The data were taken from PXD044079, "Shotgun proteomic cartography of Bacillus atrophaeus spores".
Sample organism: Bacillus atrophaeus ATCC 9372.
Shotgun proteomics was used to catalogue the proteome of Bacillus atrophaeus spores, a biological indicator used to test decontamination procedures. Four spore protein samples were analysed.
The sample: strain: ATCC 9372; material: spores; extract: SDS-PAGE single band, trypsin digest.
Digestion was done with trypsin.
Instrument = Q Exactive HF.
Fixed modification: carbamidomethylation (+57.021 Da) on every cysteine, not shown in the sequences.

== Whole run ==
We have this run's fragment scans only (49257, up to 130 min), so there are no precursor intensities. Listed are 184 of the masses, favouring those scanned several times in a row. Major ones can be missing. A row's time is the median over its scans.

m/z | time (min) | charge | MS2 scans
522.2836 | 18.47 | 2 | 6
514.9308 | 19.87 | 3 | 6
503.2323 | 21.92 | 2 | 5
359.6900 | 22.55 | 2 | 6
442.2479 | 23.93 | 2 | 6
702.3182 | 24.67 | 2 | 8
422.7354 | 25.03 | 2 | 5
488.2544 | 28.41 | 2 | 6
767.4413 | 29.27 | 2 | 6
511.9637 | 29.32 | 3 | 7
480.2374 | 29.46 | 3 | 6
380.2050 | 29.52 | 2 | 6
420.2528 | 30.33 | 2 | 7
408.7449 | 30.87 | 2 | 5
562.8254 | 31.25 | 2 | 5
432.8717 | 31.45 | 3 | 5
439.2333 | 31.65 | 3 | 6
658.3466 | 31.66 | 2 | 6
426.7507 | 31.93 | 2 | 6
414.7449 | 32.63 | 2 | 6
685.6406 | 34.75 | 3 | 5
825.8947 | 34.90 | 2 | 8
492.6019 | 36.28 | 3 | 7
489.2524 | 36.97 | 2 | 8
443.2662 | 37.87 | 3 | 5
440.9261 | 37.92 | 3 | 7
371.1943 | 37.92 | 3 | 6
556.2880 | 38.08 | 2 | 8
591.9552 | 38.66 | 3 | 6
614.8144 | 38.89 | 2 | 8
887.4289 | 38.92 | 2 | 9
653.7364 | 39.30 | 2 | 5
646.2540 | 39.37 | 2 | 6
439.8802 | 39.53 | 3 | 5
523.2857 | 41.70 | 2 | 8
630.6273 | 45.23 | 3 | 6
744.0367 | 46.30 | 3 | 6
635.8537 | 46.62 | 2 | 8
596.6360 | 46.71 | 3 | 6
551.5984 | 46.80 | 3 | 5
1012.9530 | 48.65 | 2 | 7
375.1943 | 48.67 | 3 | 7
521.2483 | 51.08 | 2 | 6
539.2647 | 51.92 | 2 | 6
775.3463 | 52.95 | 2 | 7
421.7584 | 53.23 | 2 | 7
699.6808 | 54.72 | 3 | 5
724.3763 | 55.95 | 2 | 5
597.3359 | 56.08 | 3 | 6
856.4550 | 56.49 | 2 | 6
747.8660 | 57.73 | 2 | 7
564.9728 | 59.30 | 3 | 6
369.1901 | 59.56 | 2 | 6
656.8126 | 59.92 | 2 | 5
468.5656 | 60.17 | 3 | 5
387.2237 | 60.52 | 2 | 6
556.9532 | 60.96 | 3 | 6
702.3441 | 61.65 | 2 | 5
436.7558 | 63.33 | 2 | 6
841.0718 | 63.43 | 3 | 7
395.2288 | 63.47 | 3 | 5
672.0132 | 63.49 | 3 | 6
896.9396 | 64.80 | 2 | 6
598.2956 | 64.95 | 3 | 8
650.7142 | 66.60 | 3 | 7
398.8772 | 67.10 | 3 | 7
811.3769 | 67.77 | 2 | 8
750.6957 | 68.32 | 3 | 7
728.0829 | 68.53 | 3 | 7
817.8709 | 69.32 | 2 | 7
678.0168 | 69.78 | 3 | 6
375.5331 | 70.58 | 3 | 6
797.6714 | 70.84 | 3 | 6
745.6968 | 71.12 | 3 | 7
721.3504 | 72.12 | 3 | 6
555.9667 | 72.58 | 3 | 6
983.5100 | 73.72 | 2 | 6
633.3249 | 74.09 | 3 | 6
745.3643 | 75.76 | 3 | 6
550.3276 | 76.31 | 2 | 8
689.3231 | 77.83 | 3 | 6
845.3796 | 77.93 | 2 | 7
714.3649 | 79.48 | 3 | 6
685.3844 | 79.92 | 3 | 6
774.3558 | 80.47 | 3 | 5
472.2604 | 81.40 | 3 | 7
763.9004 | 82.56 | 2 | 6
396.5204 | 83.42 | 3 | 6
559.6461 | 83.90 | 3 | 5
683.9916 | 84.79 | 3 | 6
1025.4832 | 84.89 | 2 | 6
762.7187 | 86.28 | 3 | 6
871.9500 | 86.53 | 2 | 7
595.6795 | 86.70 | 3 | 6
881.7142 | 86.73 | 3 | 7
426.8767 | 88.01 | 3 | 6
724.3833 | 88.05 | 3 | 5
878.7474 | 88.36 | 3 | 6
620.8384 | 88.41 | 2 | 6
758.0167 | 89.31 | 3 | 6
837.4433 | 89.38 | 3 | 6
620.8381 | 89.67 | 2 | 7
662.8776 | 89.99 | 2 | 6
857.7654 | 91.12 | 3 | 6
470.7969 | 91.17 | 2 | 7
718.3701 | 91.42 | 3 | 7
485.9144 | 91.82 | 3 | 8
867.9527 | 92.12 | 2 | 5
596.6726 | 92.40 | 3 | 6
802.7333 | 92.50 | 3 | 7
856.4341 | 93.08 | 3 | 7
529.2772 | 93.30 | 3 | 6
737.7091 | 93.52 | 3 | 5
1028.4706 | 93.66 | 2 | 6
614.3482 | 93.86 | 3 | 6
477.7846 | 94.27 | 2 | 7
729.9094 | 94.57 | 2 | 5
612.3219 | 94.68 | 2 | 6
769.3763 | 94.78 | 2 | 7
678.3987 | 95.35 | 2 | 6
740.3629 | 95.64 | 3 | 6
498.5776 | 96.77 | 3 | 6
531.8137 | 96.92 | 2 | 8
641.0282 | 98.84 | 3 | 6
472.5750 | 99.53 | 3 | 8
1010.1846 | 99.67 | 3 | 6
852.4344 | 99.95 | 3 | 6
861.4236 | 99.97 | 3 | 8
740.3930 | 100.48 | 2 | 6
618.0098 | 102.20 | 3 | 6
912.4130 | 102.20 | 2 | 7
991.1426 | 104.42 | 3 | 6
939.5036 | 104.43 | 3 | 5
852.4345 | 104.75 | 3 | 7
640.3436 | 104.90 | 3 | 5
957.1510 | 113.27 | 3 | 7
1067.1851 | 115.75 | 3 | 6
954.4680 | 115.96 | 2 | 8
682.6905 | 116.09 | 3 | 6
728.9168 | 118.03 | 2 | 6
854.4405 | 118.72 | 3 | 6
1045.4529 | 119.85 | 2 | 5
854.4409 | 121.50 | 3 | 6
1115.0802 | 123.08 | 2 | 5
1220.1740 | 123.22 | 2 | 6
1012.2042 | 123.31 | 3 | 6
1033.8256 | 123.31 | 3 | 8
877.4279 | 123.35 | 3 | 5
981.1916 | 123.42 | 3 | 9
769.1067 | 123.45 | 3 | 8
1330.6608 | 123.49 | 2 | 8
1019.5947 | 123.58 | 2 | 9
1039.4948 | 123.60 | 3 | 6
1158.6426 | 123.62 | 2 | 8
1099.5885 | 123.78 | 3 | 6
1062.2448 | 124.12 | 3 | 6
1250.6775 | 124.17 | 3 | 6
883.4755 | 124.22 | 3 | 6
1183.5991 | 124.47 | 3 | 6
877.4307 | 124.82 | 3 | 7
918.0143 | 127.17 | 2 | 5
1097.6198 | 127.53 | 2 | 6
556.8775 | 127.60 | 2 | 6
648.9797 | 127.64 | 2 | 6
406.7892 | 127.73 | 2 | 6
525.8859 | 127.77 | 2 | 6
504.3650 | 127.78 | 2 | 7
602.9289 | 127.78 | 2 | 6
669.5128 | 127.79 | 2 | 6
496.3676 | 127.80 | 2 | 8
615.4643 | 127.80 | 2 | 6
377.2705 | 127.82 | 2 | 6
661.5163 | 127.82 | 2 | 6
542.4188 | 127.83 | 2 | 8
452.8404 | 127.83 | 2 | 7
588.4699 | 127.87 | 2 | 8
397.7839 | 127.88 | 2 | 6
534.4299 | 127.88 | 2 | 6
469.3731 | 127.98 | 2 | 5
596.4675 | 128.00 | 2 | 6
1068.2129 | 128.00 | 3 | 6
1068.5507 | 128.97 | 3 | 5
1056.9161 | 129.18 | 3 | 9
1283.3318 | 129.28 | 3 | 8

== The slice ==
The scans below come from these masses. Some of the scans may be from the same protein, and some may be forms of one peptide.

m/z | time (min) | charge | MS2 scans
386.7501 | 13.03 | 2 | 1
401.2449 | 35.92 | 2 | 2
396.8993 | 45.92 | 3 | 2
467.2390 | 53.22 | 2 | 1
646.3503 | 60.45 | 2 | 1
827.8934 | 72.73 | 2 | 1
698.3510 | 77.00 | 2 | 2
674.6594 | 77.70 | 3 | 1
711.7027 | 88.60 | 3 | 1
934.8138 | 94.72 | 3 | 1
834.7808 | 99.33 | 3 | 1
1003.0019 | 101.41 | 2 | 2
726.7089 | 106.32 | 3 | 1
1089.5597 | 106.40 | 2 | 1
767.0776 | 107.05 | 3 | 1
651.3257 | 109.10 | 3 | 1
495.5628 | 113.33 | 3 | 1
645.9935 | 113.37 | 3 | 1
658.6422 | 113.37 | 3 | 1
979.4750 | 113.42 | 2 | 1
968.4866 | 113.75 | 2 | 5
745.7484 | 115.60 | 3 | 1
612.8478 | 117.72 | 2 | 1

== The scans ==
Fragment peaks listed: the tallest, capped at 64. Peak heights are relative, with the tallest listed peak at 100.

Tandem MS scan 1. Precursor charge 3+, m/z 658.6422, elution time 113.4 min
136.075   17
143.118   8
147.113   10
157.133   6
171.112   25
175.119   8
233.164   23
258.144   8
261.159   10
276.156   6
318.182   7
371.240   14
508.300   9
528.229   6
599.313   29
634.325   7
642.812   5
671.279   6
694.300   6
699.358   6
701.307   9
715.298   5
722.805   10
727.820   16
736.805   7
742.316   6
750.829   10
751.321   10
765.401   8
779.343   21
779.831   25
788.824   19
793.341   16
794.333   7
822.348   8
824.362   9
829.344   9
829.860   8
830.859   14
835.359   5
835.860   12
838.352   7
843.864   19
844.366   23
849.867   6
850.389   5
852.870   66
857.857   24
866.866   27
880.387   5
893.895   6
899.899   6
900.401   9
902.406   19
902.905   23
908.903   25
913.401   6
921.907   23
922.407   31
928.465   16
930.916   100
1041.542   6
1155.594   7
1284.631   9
Fragment assignments:
147.113	y1
276.156	y2
634.325	y5
750.829	y13++
824.362	y14++
852.870	y15++
902.406	y16++
930.916	y17++
171.112	b2
258.144	y2-H2O
742.316	y13-NH3++
843.864	y15-H2O++
844.366	y15-NH3++
893.895	y16-NH3++
921.907	y17-H2O++
922.407	y17-NH3++
143.118	a2
902.905	y16++ M+1
Peptide call: IGVGFNAATGEWVNMIEK and a calcium ion in place of two protons (+37.947 Da), position not fixed by the fragments
Confidence: 40%
Source protein: Chaperonin GroEL (groEL, A0ABM5LTA9), if the peptide is right

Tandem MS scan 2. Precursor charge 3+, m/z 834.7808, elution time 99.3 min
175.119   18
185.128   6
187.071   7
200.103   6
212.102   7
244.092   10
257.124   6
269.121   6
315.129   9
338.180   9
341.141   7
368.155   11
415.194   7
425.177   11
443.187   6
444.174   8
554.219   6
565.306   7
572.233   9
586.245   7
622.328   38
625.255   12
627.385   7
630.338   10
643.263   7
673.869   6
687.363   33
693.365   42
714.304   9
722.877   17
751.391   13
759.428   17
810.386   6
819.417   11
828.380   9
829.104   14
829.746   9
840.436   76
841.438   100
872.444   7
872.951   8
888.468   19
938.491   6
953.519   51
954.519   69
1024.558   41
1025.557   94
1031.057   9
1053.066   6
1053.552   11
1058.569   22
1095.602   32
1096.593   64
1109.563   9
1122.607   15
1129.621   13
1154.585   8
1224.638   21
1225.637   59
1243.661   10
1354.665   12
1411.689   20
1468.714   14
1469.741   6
Fragment assignments:
175.119	y1
759.428	y7
888.468	y8
1058.569	y10
1129.621	y11
565.306	y11++
1243.661	y12
622.328	y12++
185.128	b2
938.491	b8
1122.607	b10
630.338	b11++
687.363	b12++
722.877	b13++
751.391	b14++
872.444	b16++
1225.637	y12-H2O
829.104	precursor-NH3+++
872.951	b16++ M+1
Peptide call: ALEEPIRQ[Deamidated]IAHNAGLEGSVIVER
Confidence: 80%
Source protein: Chaperonin GroEL (groEL, A0ABM5LTA9), if the peptide is right

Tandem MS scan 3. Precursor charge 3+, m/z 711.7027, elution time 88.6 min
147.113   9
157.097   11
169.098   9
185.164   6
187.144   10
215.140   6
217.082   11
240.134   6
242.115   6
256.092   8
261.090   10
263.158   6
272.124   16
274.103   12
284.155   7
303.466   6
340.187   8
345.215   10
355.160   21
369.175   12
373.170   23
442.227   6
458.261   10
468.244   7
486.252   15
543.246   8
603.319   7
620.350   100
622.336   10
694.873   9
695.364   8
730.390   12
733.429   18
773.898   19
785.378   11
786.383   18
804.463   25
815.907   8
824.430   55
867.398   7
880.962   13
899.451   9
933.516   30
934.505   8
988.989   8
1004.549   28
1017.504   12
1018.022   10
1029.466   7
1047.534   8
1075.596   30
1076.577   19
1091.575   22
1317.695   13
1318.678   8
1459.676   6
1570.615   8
Fragment assignments:
147.113	y1
620.350	y5
733.429	y6
804.463	y7
933.516	y8
1004.549	y9
1075.596	y10
1317.695	y12
694.873	y13++
730.390	y14++
773.898	y15++
824.430	y16++
880.962	y17++
988.989	y19++
1017.504	y20++
157.097	b2
272.124	b3
373.170	b4
486.252	b5
603.319	y5-NH3
458.261	y8-H2O++
815.907	y16-NH3++
355.160	b4-H2O
468.244	b5-H2O
187.144	internal-TI-CO
215.140	internal-TI
217.082	internal-DT
256.092	internal-GDT-H2O
274.103	internal-GDT
Peptide call: VGDTITSAANQAAEALPGYRK
Confidence: 99%
Source protein: Elongation factor 4 (lepA, A0ABM5LZF6)

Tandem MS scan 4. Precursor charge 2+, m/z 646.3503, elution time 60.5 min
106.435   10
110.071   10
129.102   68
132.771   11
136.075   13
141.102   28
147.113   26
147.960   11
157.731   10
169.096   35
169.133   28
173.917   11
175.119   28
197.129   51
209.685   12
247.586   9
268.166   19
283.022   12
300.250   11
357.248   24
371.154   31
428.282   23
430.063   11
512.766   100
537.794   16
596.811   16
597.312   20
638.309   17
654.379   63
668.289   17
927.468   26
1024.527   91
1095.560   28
Fragment assignments:
147.113	y1
357.248	y3
428.282	y4
654.379	y6
927.468	y9
1024.527	y10
512.766	y10++
1095.560	y11
596.811	y12++
197.129	b2
268.166	b3
638.309	b7
129.102	y1-H2O
169.133	a2
141.102	internal-PA-CO
169.096	internal-PA
371.154	internal-PTGD
597.312	y12++ M+1
Peptide call: VPAPTGDPEAPLK
Confidence: 99%
Source protein: Elongation factor 4 (lepA, A0ABM5LZF6)

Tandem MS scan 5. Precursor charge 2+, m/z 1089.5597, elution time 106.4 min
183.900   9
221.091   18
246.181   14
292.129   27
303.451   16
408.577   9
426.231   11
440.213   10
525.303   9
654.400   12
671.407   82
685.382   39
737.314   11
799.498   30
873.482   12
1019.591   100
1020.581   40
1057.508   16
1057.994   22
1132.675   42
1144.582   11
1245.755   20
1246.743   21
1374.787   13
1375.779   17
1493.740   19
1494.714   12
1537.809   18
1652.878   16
Fragment assignments:
246.181	y2
671.407	y6
799.498	y7
1019.591	y9
1132.675	y10
1245.755	y11
1374.787	y12
1652.878	y14
221.091	b2
292.129	b3
426.231	internal-PSQL
525.303	internal-PSQLV
1375.779	y12 M+1
Peptide call: GYASFDYELIGYKPSQLVK
Confidence: 99%
Source protein: Elongation factor 4 (lepA, A0ABM5LZF6)

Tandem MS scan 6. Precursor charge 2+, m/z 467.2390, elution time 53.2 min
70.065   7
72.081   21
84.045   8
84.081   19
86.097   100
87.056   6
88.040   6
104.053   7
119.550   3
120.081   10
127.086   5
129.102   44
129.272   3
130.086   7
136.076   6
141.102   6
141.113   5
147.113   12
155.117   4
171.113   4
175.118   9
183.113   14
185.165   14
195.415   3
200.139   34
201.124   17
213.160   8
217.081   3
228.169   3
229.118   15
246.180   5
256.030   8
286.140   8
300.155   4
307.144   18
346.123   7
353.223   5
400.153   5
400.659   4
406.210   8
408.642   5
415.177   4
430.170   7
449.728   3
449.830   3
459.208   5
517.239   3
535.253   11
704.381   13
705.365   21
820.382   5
Fragment assignments:
147.113	y1
307.144	y2
406.210	y3
535.253	y4
705.365	y6
820.382	y7
229.118	b2
286.140	b3
129.102	y1-H2O
130.086	y1-NH3
517.239	y4-H2O
201.124	a2
171.113	internal-GI
300.155	internal-GIE
72.081	imm. V
84.045	imm. E-H2O
84.081	imm. K-NH3
86.097	imm. L/I
88.040	imm. D
Peptide call: LDGIEVCK
Confidence: 99%
Source protein: Two-component response regulator (BATR1942_12340, A0ABM5LZW8)

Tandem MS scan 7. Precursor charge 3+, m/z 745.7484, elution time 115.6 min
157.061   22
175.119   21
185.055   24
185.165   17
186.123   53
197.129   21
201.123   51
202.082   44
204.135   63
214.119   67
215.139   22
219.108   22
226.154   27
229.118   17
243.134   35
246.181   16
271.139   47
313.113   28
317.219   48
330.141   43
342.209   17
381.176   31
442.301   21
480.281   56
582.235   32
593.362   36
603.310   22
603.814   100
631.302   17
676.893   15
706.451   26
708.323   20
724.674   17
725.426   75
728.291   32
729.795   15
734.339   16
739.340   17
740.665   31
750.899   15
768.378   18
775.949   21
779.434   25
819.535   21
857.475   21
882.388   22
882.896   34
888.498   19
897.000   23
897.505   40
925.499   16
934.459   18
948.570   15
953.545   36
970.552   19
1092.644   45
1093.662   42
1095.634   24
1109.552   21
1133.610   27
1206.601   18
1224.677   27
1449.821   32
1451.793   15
Fragment assignments:
204.135	y2
317.219	y3
480.281	y4
593.362	y5
706.451	y6
819.535	y7
948.570	y8
1095.634	y9
1224.677	y10
676.893	y11++
1449.821	y12
725.426	y12++
775.949	y13++
897.000	y15++
953.545	y16++
202.082	b2
330.141	b3
186.123	y2-H2O
888.498	y15-NH3++
185.055	b2-NH3
313.113	b3-NH3
768.378	b7-H2O
897.505	y15++ M+1
Peptide call: SNQLELTPKEFELLLYLGK
Confidence: 99%
Source protein: Two-component response regulator (BATR1942_12340, A0ABM5LZW8)

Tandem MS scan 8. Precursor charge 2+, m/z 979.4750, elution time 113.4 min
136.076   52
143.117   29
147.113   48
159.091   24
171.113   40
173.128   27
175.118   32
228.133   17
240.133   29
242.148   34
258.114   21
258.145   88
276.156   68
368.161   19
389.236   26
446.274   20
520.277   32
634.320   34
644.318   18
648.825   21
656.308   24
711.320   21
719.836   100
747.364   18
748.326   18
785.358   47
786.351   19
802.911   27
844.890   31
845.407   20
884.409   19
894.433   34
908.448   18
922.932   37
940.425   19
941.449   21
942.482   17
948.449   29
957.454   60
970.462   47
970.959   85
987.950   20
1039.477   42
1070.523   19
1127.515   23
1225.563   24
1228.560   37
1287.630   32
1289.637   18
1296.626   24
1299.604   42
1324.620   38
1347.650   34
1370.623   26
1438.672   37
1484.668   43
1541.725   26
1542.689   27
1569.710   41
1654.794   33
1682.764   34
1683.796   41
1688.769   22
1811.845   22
Fragment assignments:
147.113	y1
276.156	y2
389.236	y3
520.277	y4
634.320	y5
1127.515	y9
1228.560	y10
1299.604	y11
1370.623	y12
1484.668	y13
1688.769	y15
844.890	y15++
894.433	y16++
922.932	y17++
171.113	b2
1039.477	b11
1225.563	b12
1324.620	b13
1438.672	b14
1569.710	b15
1682.764	b16
1811.845	b17
258.145	y2-H2O
143.117	a2
1296.626	a13
1541.725	a15
1654.794	a16
970.462	precursor-H2O++
970.959	precursor-NH3++
159.091	imm. W
Peptide call: IGVGFNAATGEWVNMIEK, carrying a sodium ion in place of a proton (+21.982 Da) at an undetermined site
Confidence: 90%
Source protein: Chaperonin GroEL (groEL, A0ABM5LTA9)

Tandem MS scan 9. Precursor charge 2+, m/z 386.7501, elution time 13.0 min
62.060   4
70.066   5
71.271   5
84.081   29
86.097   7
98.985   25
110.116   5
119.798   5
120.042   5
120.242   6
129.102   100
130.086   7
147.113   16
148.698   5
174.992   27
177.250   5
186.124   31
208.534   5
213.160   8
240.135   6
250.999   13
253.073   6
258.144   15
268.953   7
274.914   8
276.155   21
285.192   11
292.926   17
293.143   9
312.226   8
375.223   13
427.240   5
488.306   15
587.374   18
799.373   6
Fragment assignments:
147.113	y1
276.155	y2
375.223	y3
488.306	y4
587.374	y5
186.124	b2
285.192	b3
129.102	y1-H2O
130.086	y1-NH3
258.144	y2-H2O
312.226	internal-VIV
84.081	imm. K-NH3
86.097	imm. L/I
Peptide call: GKVIVEK
Confidence: 99%
Source protein: Elongation factor 4 (lepA, A0ABM5LZF6)

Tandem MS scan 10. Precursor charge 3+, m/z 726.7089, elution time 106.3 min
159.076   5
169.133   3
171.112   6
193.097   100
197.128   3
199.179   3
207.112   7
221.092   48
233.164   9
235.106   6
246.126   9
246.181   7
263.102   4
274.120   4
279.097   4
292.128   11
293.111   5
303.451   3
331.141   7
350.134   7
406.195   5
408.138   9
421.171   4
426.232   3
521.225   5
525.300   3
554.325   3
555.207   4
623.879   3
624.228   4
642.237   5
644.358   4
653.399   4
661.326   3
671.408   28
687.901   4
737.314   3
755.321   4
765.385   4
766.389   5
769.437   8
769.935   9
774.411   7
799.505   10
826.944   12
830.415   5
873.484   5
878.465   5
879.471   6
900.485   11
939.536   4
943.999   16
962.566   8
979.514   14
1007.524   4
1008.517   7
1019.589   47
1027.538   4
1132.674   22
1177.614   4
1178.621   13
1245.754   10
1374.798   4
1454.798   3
The same neutral mass as scan 5, at another charge and at about the same time. Recurring here: scan 5's b3, y2, y6, y7, y9, y10, y11 and y12.
Fragment assignments:
246.181	y2
671.408	y6
799.505	y7
962.566	y8
1019.589	y9
1132.674	y10
1245.754	y11
1374.798	y12
687.901	y12++
769.437	y13++
826.944	y14++
900.485	y15++
943.999	y16++
979.514	y17++
221.092	b2
292.128	b3
653.399	y6-H2O
274.120	b3-H2O
193.097	a2
159.076	internal-AS
171.112	internal-IG
207.112	internal-YA-CO
235.106	internal-YA
263.102	internal-FD
279.097	internal-DY
293.111	internal-YE
350.134	internal-SFD
406.195	internal-YEL
408.138	internal-DYE
421.171	internal-ASFD
426.232	internal-PSQL
521.225	internal-DYEL
525.300	internal-PSQLV
555.207	internal-FDYE
769.935	y13++ M+1
Peptide call: GYASFDYELIGYKPSQLVK
Confidence: 99%
Source protein: Elongation factor 4 (lepA, A0ABM5LZF6)

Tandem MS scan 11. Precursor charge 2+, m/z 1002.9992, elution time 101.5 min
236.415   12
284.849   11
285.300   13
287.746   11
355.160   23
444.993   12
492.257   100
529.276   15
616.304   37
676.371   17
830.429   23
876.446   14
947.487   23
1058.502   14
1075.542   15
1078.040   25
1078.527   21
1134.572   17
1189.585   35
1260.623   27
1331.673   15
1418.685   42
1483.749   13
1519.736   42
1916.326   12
Compared with scan 3, this peptide measures about 128.10 Da lighter. Shifted by that mass: that scan's y5 to 492.257 (y4 here), y7 to 676.371 (y6 here), y9 to 876.446 (y8 here), y10 to 947.487 (y9 here), y12 to 1189.585 (y11 here).
Fragment assignments:
492.257	y4
676.371	y6
876.446	y8
947.487	y9
1075.542	y10
1189.585	y11
1260.623	y12
1418.685	y14
1519.736	y15
1058.502	b11
529.276	y10-H2O++
355.160	b4-H2O
Peptide call: VGDTITSAANQAAEALPGYR
Confidence: 99%
Source protein: Elongation factor 4 (lepA, A0ABM5LZF6)

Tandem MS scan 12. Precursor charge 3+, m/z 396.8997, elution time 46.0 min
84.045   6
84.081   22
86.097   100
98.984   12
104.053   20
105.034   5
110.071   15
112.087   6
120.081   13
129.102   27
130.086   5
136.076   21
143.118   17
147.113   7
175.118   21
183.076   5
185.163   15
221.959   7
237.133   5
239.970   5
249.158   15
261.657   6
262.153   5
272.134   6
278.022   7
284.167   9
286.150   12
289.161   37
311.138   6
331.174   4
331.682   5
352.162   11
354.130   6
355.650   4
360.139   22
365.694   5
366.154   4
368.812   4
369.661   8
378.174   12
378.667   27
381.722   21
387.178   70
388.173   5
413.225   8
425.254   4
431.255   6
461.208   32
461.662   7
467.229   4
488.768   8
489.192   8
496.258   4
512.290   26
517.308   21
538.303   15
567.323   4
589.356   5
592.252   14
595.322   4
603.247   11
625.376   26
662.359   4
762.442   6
Fragment assignments:
175.118	y1
512.290	y4
625.376	y5
381.722	y6++
431.255	y7++
488.768	y8++
538.303	y9++
185.163	a2
352.162	internal-DVH
86.097	imm. L/I
110.071	imm. H
112.087	imm. R-NH3
Peptide call: IVDVHISHLR
Confidence: 99%
Source protein: Two-component response regulator (BATR1942_12340, A0ABM5LZW8)
Likely co-fragmented peptide: GKYFVMGDNR/3 at m/z 396.19, with y2 289.161, y4 461.208, b4 496.258, y5 592.252, b5 595.322

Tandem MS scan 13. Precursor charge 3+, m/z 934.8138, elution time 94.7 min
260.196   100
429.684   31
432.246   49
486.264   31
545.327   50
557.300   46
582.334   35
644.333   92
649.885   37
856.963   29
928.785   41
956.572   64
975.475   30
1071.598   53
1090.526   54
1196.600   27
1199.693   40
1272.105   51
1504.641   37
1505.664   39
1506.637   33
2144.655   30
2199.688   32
Fragment assignments:
260.196	y2
432.246	y4
545.327	y5
956.572	y9
1071.598	y10
1199.693	y11
649.885	y12++
856.963	y16++
486.264	b4
557.300	b5
644.333	b6
975.475	b9
1504.641	b14
1272.105	b24++
Peptide call: RSEIASPSFDGQNDVKDGQLIIGDLK
Confidence: 90%
Source protein: Two-component response regulator (BATR1942_12340, A0ABM5LZW8)

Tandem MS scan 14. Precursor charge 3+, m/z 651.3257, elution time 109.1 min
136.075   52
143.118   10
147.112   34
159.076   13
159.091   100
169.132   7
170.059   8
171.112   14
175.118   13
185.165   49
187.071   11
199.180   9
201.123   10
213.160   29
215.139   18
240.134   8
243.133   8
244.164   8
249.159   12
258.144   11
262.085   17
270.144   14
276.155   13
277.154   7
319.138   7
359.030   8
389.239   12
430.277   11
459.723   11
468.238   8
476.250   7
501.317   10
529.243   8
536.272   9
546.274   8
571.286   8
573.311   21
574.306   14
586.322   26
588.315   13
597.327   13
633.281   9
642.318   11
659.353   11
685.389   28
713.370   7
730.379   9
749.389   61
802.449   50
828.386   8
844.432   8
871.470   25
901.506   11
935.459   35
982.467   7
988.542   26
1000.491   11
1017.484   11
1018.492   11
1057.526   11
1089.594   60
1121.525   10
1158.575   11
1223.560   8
Against scan 8, the neutral mass is about 5.98 Da lighter. The peaks in common include that scan's b2, y1, y2 and y3. Shifted by that mass: that scan's y9 to 1121.525.
Fragment assignments:
147.112	y1
276.155	y2
389.239	y3
536.272	y4
749.389	y6
935.459	y7
468.238	y7++
1121.525	y9
171.112	b2
588.315	b6
659.353	b7
730.379	b8
1017.484	b11
258.144	y2-H2O
586.322	y5-CH4SO
633.281	y5-NH3
685.389	y6-CH4SO
871.470	y7-CH4SO
459.723	y7-NH3++
1057.526	y9-CH4SO
1158.575	y10-CH4SO
571.286	b6-NH3
642.318	b7-NH3
713.370	b8-NH3
1000.491	b11-NH3
143.118	a2
319.138	internal-GFN
529.243	internal-EWVN
159.091	imm. W
1018.492	b11 M+1
Peptide call: IGVGFNAATGEWVNM[Oxidation]IEK
Confidence: 99%
Source protein: Chaperonin GroEL (groEL, A0ABM5LTA9)

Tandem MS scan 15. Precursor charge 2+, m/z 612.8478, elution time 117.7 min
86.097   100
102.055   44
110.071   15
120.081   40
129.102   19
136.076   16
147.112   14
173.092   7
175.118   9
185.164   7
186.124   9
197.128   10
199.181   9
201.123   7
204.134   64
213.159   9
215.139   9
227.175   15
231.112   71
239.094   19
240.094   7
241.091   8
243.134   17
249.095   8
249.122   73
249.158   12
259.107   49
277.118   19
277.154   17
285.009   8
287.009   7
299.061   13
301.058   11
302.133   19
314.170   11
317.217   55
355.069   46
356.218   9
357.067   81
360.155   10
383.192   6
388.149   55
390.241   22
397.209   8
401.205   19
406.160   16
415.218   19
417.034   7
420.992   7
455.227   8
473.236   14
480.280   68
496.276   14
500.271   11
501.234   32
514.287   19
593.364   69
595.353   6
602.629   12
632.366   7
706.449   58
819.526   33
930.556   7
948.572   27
Against scan 7, this peptide measures about 1010.54 Da lighter. Recurring here: scan 7's y2, y3, y4, y5, y6, y7 and y8.
Fragment assignments:
147.112	y1
204.134	y2
317.217	y3
480.280	y4
593.364	y5
706.449	y6
819.526	y7
948.572	y8
277.118	b2
406.160	b3
129.102	y1-H2O
186.124	y2-H2O
930.556	y8-H2O
259.107	b2-H2O
388.149	b3-H2O
501.234	b4-H2O
102.055	a1
249.122	a2
199.181	internal-LL-CO
215.139	internal-EL-CO
227.175	internal-LL
243.134	internal-EL
249.158	internal-LY-CO
277.154	internal-LY
356.218	internal-ELL
390.241	internal-LLY
86.097	imm. L/I
120.081	imm. F
136.076	imm. Y
Peptide call: EFELLLYLGK
Confidence: 99%
Source protein: Two-component response regulator (BATR1942_12340, A0ABM5LZW8)

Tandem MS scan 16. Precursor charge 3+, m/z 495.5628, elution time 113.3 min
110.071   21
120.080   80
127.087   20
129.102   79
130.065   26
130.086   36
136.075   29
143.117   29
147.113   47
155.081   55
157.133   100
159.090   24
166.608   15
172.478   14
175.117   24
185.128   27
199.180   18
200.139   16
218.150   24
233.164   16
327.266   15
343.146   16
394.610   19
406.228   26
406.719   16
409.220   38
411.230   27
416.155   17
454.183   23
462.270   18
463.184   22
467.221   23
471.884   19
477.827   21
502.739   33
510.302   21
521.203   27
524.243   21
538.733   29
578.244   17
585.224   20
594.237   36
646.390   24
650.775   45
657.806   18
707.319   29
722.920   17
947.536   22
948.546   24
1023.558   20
Fragment assignments:
175.117	y1
409.220	y3
524.243	y4
594.237	y9++
650.775	y10++
707.319	y11++
471.884	y11+++
185.128	b2
585.224	y9-H2O++
157.133	a2
120.080	imm. F
136.075	imm. Y
Peptide call: ALIFDSLYDAYR and a calcium ion in place of two protons (+37.947 Da), position not fixed by the fragments
Confidence: 90%
Source protein: Elongation factor 4 (lepA, A0ABM5LZF6)

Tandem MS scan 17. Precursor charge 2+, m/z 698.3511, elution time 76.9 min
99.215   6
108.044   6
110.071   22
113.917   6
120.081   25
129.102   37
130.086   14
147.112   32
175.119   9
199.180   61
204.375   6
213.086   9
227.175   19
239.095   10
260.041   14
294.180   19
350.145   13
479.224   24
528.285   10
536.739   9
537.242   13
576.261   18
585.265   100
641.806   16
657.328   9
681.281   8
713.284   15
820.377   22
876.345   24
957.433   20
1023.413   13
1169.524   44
Fragment assignments:
147.112	y1
294.180	y2
528.285	y4
657.328	y5
820.377	y6
957.433	y7
479.224	y7++
536.739	y8++
1169.524	y9
585.265	y9++
641.806	y10++
227.175	b2
129.102	y1-H2O
130.086	y1-NH3
576.261	y9-H2O++
199.180	a2
213.086	internal-PD
350.145	internal-PDH
713.284	internal-PDHYEA
110.071	imm. H
120.081	imm. F
Peptide call: ILPDHYEAYFK
Confidence: 99%
Source protein: Two-component response regulator (BATR1942_12340, A0ABM5LZW8)

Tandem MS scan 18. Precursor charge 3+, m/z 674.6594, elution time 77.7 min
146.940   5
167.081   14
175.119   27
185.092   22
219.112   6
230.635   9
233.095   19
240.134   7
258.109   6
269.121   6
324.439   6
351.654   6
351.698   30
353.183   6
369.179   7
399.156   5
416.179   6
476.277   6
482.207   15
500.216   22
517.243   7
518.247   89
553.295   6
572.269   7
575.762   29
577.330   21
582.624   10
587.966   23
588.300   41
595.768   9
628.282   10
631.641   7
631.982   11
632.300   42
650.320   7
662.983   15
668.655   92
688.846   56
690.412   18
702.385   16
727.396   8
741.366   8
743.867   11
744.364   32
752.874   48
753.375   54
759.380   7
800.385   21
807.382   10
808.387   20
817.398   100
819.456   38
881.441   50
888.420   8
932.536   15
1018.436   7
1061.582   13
Fragment assignments:
175.119	y1
230.635	y3++
702.385	y5
351.698	y5++
518.247	y8++
575.762	y9++
632.300	y10++
688.846	y11++
752.874	y12++
817.398	y13++
881.441	y14++
587.966	y14+++
631.641	y15+++
800.385	y6-NH3
743.867	y12-H2O++
744.364	y12-NH3++
808.387	y13-H2O++
500.216	b4-H2O
628.282	b5-H2O
741.366	b6-H2O
233.095	a2
668.655	precursor-H2O+++
258.109	internal-EQ
517.243	internal-MKEQ
588.300	y14+++ M+1
753.375	y12++ M+1
Peptide call: EMKEQLLDSMDLERER
Confidence: 99%
Source protein: Elongation factor 4 (lepA, A0ABM5LZF6)

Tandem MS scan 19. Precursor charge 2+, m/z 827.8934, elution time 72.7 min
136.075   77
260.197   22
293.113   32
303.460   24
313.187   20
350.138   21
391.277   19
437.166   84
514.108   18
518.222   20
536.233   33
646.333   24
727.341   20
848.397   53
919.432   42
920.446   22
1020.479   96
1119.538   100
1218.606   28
Fragment assignments:
260.197	y2
646.333	y6
848.397	y8
919.432	y9
1020.479	y10
1119.538	y11
1218.606	y12
437.166	b4
536.233	b5
518.222	b5-H2O
293.113	internal-YE
136.075	imm. Y
Peptide call: SGYEVVTASDGEEALK
Confidence: 90%
Source protein: Two-component response regulator (BATR1942_12340, A0ABM5LZW8)

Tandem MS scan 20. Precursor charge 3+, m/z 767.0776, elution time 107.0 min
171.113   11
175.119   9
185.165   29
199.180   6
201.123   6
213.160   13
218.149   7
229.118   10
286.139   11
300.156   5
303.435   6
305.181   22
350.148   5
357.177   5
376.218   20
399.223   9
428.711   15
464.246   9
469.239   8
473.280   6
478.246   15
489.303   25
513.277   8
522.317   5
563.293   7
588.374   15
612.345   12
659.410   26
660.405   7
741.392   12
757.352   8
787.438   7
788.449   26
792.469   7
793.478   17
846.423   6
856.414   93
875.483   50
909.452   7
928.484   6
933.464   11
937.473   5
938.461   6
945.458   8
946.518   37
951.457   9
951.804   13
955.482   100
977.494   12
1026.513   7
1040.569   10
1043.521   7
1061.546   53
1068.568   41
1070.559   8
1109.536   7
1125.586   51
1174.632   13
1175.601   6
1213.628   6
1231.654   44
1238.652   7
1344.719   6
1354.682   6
Fragment assignments:
218.149	y2
305.181	y3
376.218	y4
489.303	y5
588.374	y6
659.410	y7
788.449	y8
875.483	y9
946.518	y10
1061.546	y11
1174.632	y12
1231.654	y13
1344.719	y14
513.277	b4
612.345	b5
741.392	b6
856.414	b7
428.711	b7++
955.482	b8
478.246	b8++
1068.568	b9
1125.586	b10
563.293	b10++
201.123	y2-NH3
1213.628	y13-H2O
937.473	b8-H2O
938.461	b8-NH3
469.239	b8-H2O++
1040.569	a9
171.113	internal-IG
185.165	internal-VI-CO
213.160	internal-VI
229.118	internal-EV
286.139	internal-GLD
300.156	internal-LDA
357.177	internal-QEV
399.223	internal-IGLD
Peptide call: VRQEVEDVIGLDASEAVLASAK
Confidence: 99%
Source protein: Elongation factor 4 (lepA, A0ABM5LZF6)

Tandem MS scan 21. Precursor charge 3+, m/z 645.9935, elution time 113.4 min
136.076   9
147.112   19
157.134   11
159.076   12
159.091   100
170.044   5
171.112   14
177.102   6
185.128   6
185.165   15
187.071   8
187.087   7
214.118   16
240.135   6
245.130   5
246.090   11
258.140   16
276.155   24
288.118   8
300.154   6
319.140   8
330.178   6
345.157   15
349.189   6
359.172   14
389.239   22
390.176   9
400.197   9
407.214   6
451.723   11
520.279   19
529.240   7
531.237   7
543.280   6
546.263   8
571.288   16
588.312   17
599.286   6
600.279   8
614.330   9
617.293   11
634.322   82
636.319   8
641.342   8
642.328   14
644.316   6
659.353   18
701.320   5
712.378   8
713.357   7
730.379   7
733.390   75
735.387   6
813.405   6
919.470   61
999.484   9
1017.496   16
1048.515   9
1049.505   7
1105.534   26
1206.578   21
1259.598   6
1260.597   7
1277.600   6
Against scan 14, the neutral mass is about 16.00 Da lighter. The peaks in common include that scan's b2, b6, b7, b11, y1, y2 and y3. Moved by the same mass: scan 14's y4 to 520.279, y6 to 733.390, y7 to 919.470, y9 to 1105.534.
Fragment assignments:
147.112	y1
276.155	y2
389.239	y3
520.279	y4
634.322	y5
733.390	y6
919.470	y7
1048.515	y8
1105.534	y9
1206.578	y10
171.112	b2
588.312	b6
659.353	b7
1017.496	b11
617.293	y5-NH3
451.723	y7-NH3++
1259.598	y11-H2O
1260.597	y11-NH3
571.288	b6-NH3
641.342	b7-H2O
642.328	b7-NH3
712.378	b8-H2O
713.357	b8-NH3
999.484	b11-H2O
159.076	internal-TG
187.071	internal-GE
214.118	internal-VN
245.130	internal-MI
246.090	internal-NM
288.118	internal-TGE
319.140	internal-GFN
345.157	internal-VNM
359.172	internal-NMI
390.176	internal-GFNA
400.197	internal-WVN
529.240	internal-EWVN
531.237	internal-WVNM
159.091	imm. W
Peptide call: IGVGFNAATGEWVNMIEK
Confidence: 99%
Source protein: Chaperonin GroEL (groEL, A0ABM5LTA9)

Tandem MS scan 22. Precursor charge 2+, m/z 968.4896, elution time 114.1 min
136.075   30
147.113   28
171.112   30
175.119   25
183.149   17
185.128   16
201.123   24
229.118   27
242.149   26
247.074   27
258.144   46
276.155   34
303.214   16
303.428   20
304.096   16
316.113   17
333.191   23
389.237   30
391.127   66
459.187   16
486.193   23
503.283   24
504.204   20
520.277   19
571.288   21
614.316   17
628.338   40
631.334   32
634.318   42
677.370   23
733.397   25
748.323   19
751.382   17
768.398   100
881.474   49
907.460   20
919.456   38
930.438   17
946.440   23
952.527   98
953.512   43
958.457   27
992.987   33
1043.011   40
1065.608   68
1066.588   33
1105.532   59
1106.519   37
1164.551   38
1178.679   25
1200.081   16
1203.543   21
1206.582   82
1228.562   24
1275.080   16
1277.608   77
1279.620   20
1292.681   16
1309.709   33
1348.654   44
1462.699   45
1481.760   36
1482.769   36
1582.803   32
Same neutral mass as scan 21, at another charge. Shared peaks include that scan's y2, y3, y4, y5, y6, y7, y9 and y10.
Fragment assignments:
147.113	y1
276.155	y2
389.237	y3
520.277	y4
634.318	y5
733.397	y6
919.456	y7
1105.532	y9
1206.582	y10
1277.608	y11
1348.654	y12
1462.699	y13
171.112	b2
258.144	y2-H2O
571.288	b6-NH3
Peptide call: IGVGFNAATGEWVNMIEK
Confidence: 99%
Source protein: Chaperonin GroEL (groEL, A0ABM5LTA9)

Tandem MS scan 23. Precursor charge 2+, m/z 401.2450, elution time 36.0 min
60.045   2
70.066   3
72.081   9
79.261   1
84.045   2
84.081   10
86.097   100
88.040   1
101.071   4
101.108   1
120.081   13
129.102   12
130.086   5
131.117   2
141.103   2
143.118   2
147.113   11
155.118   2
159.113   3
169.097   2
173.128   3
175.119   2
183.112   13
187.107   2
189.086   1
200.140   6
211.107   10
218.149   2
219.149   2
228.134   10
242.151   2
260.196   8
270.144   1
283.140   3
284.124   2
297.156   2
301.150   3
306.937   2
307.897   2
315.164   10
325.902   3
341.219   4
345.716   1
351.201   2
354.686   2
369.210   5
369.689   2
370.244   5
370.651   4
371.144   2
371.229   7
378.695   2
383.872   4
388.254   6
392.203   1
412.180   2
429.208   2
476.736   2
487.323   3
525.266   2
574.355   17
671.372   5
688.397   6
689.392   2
Fragment assignments:
147.113	y1
260.196	y2
388.254	y3
487.323	y4
574.355	y5
688.397	y6
228.134	b2
315.164	b3
129.102	y1-H2O
130.086	y1-NH3
370.244	y3-H2O
371.229	y3-NH3
671.372	y6-NH3
211.107	b2-NH3
297.156	b3-H2O
525.266	b5-NH3
200.140	a2
159.113	internal-SV-CO
169.097	internal-SV-H2O
187.107	internal-SV
242.151	internal-QL
283.140	internal-NSV-H2O
301.150	internal-NSV
341.219	internal-VQL
429.208	internal-NSVQ
60.045	imm. S
72.081	imm. V
84.045	imm. Q-NH3
84.081	imm. K-NH3
86.097	imm. L/I
101.071	imm. Q
101.108	imm. K
Peptide call: LNSVQLK
Confidence: 99%
Source protein: Elongation factor 4 (lepA, A0ABM5LZF6)

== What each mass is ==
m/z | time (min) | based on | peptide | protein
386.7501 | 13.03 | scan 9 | GKVIVEK | lepA
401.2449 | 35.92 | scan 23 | LNSVQLK | lepA
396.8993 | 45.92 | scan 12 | IVDVHISHLR | Two-component response regulator (A0ABM5LZW8)
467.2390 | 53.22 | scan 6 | LDGIEVCK | Two-component response regulator (A0ABM5LZW8)
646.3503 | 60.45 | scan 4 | VPAPTGDPEAPLK | lepA
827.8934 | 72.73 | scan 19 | SGYEVVTASDGEEALK | Two-component response regulator (A0ABM5LZW8)
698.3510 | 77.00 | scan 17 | ILPDHYEAYFK | Two-component response regulator (A0ABM5LZW8)
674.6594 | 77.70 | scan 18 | EMKEQLLDSMDLERER | lepA
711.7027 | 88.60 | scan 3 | VGDTITSAANQAAEALPGYRK | lepA
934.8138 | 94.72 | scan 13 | RSEIASPSFDGQNDVKDGQLIIGDLK | Two-component response regulator (A0ABM5LZW8)
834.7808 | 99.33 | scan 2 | ALEEPIRQ[Deamidated]IAHNAGLEGSVIVER (uncertain) | groEL, if the peptide is right
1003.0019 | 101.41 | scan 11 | VGDTITSAANQAAEALPGYR | lepA
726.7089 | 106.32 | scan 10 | GYASFDYELIGYKPSQLVK | lepA
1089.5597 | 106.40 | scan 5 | GYASFDYELIGYKPSQLVK | lepA
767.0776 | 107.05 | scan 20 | VRQEVEDVIGLDASEAVLASAK | lepA
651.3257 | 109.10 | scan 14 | IGVGFNAATGEWVNM[Oxidation]IEK | groEL
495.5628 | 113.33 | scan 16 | ALIFDSLYDAYR plus a calcium ion in place of two protons (+37.947 Da), site not determined | lepA
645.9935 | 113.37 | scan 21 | IGVGFNAATGEWVNMIEK | groEL
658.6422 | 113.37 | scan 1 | IGVGFNAATGEWVNMIEK + a calcium ion in place of two protons (+37.947 Da) (site open) (only a guess) | groEL, if the peptide is right
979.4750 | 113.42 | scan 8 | IGVGFNAATGEWVNMIEK, carrying a sodium ion in place of a proton (+21.982 Da) at an undetermined site | groEL
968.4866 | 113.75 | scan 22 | IGVGFNAATGEWVNMIEK | groEL
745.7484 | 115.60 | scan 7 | SNQLELTPKEFELLLYLGK | Two-component response regulator (A0ABM5LZW8)
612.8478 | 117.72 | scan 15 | EFELLLYLGK | Two-component response regulator (A0ABM5LZW8)

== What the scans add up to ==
- Scans 3, 4, 5, 9, 10, 11, 16, 18, 20 and 23: 9 peptides of Elongation factor 4 (lepA, A0ABM5LZF6). These scans cover residues 45-60, 66-72, 153-174, 190-214, 280-300, 475-493 and 519-525 of its 611 residues.
- Scans 6, 7, 12, 13, 15, 17 and 19: 7 peptides of Two-component response regulator (BATR1942_12340, A0ABM5LZW8). These scans cover residues 25-40, 59-66, 120-175 and 201-210 of its 240 residues.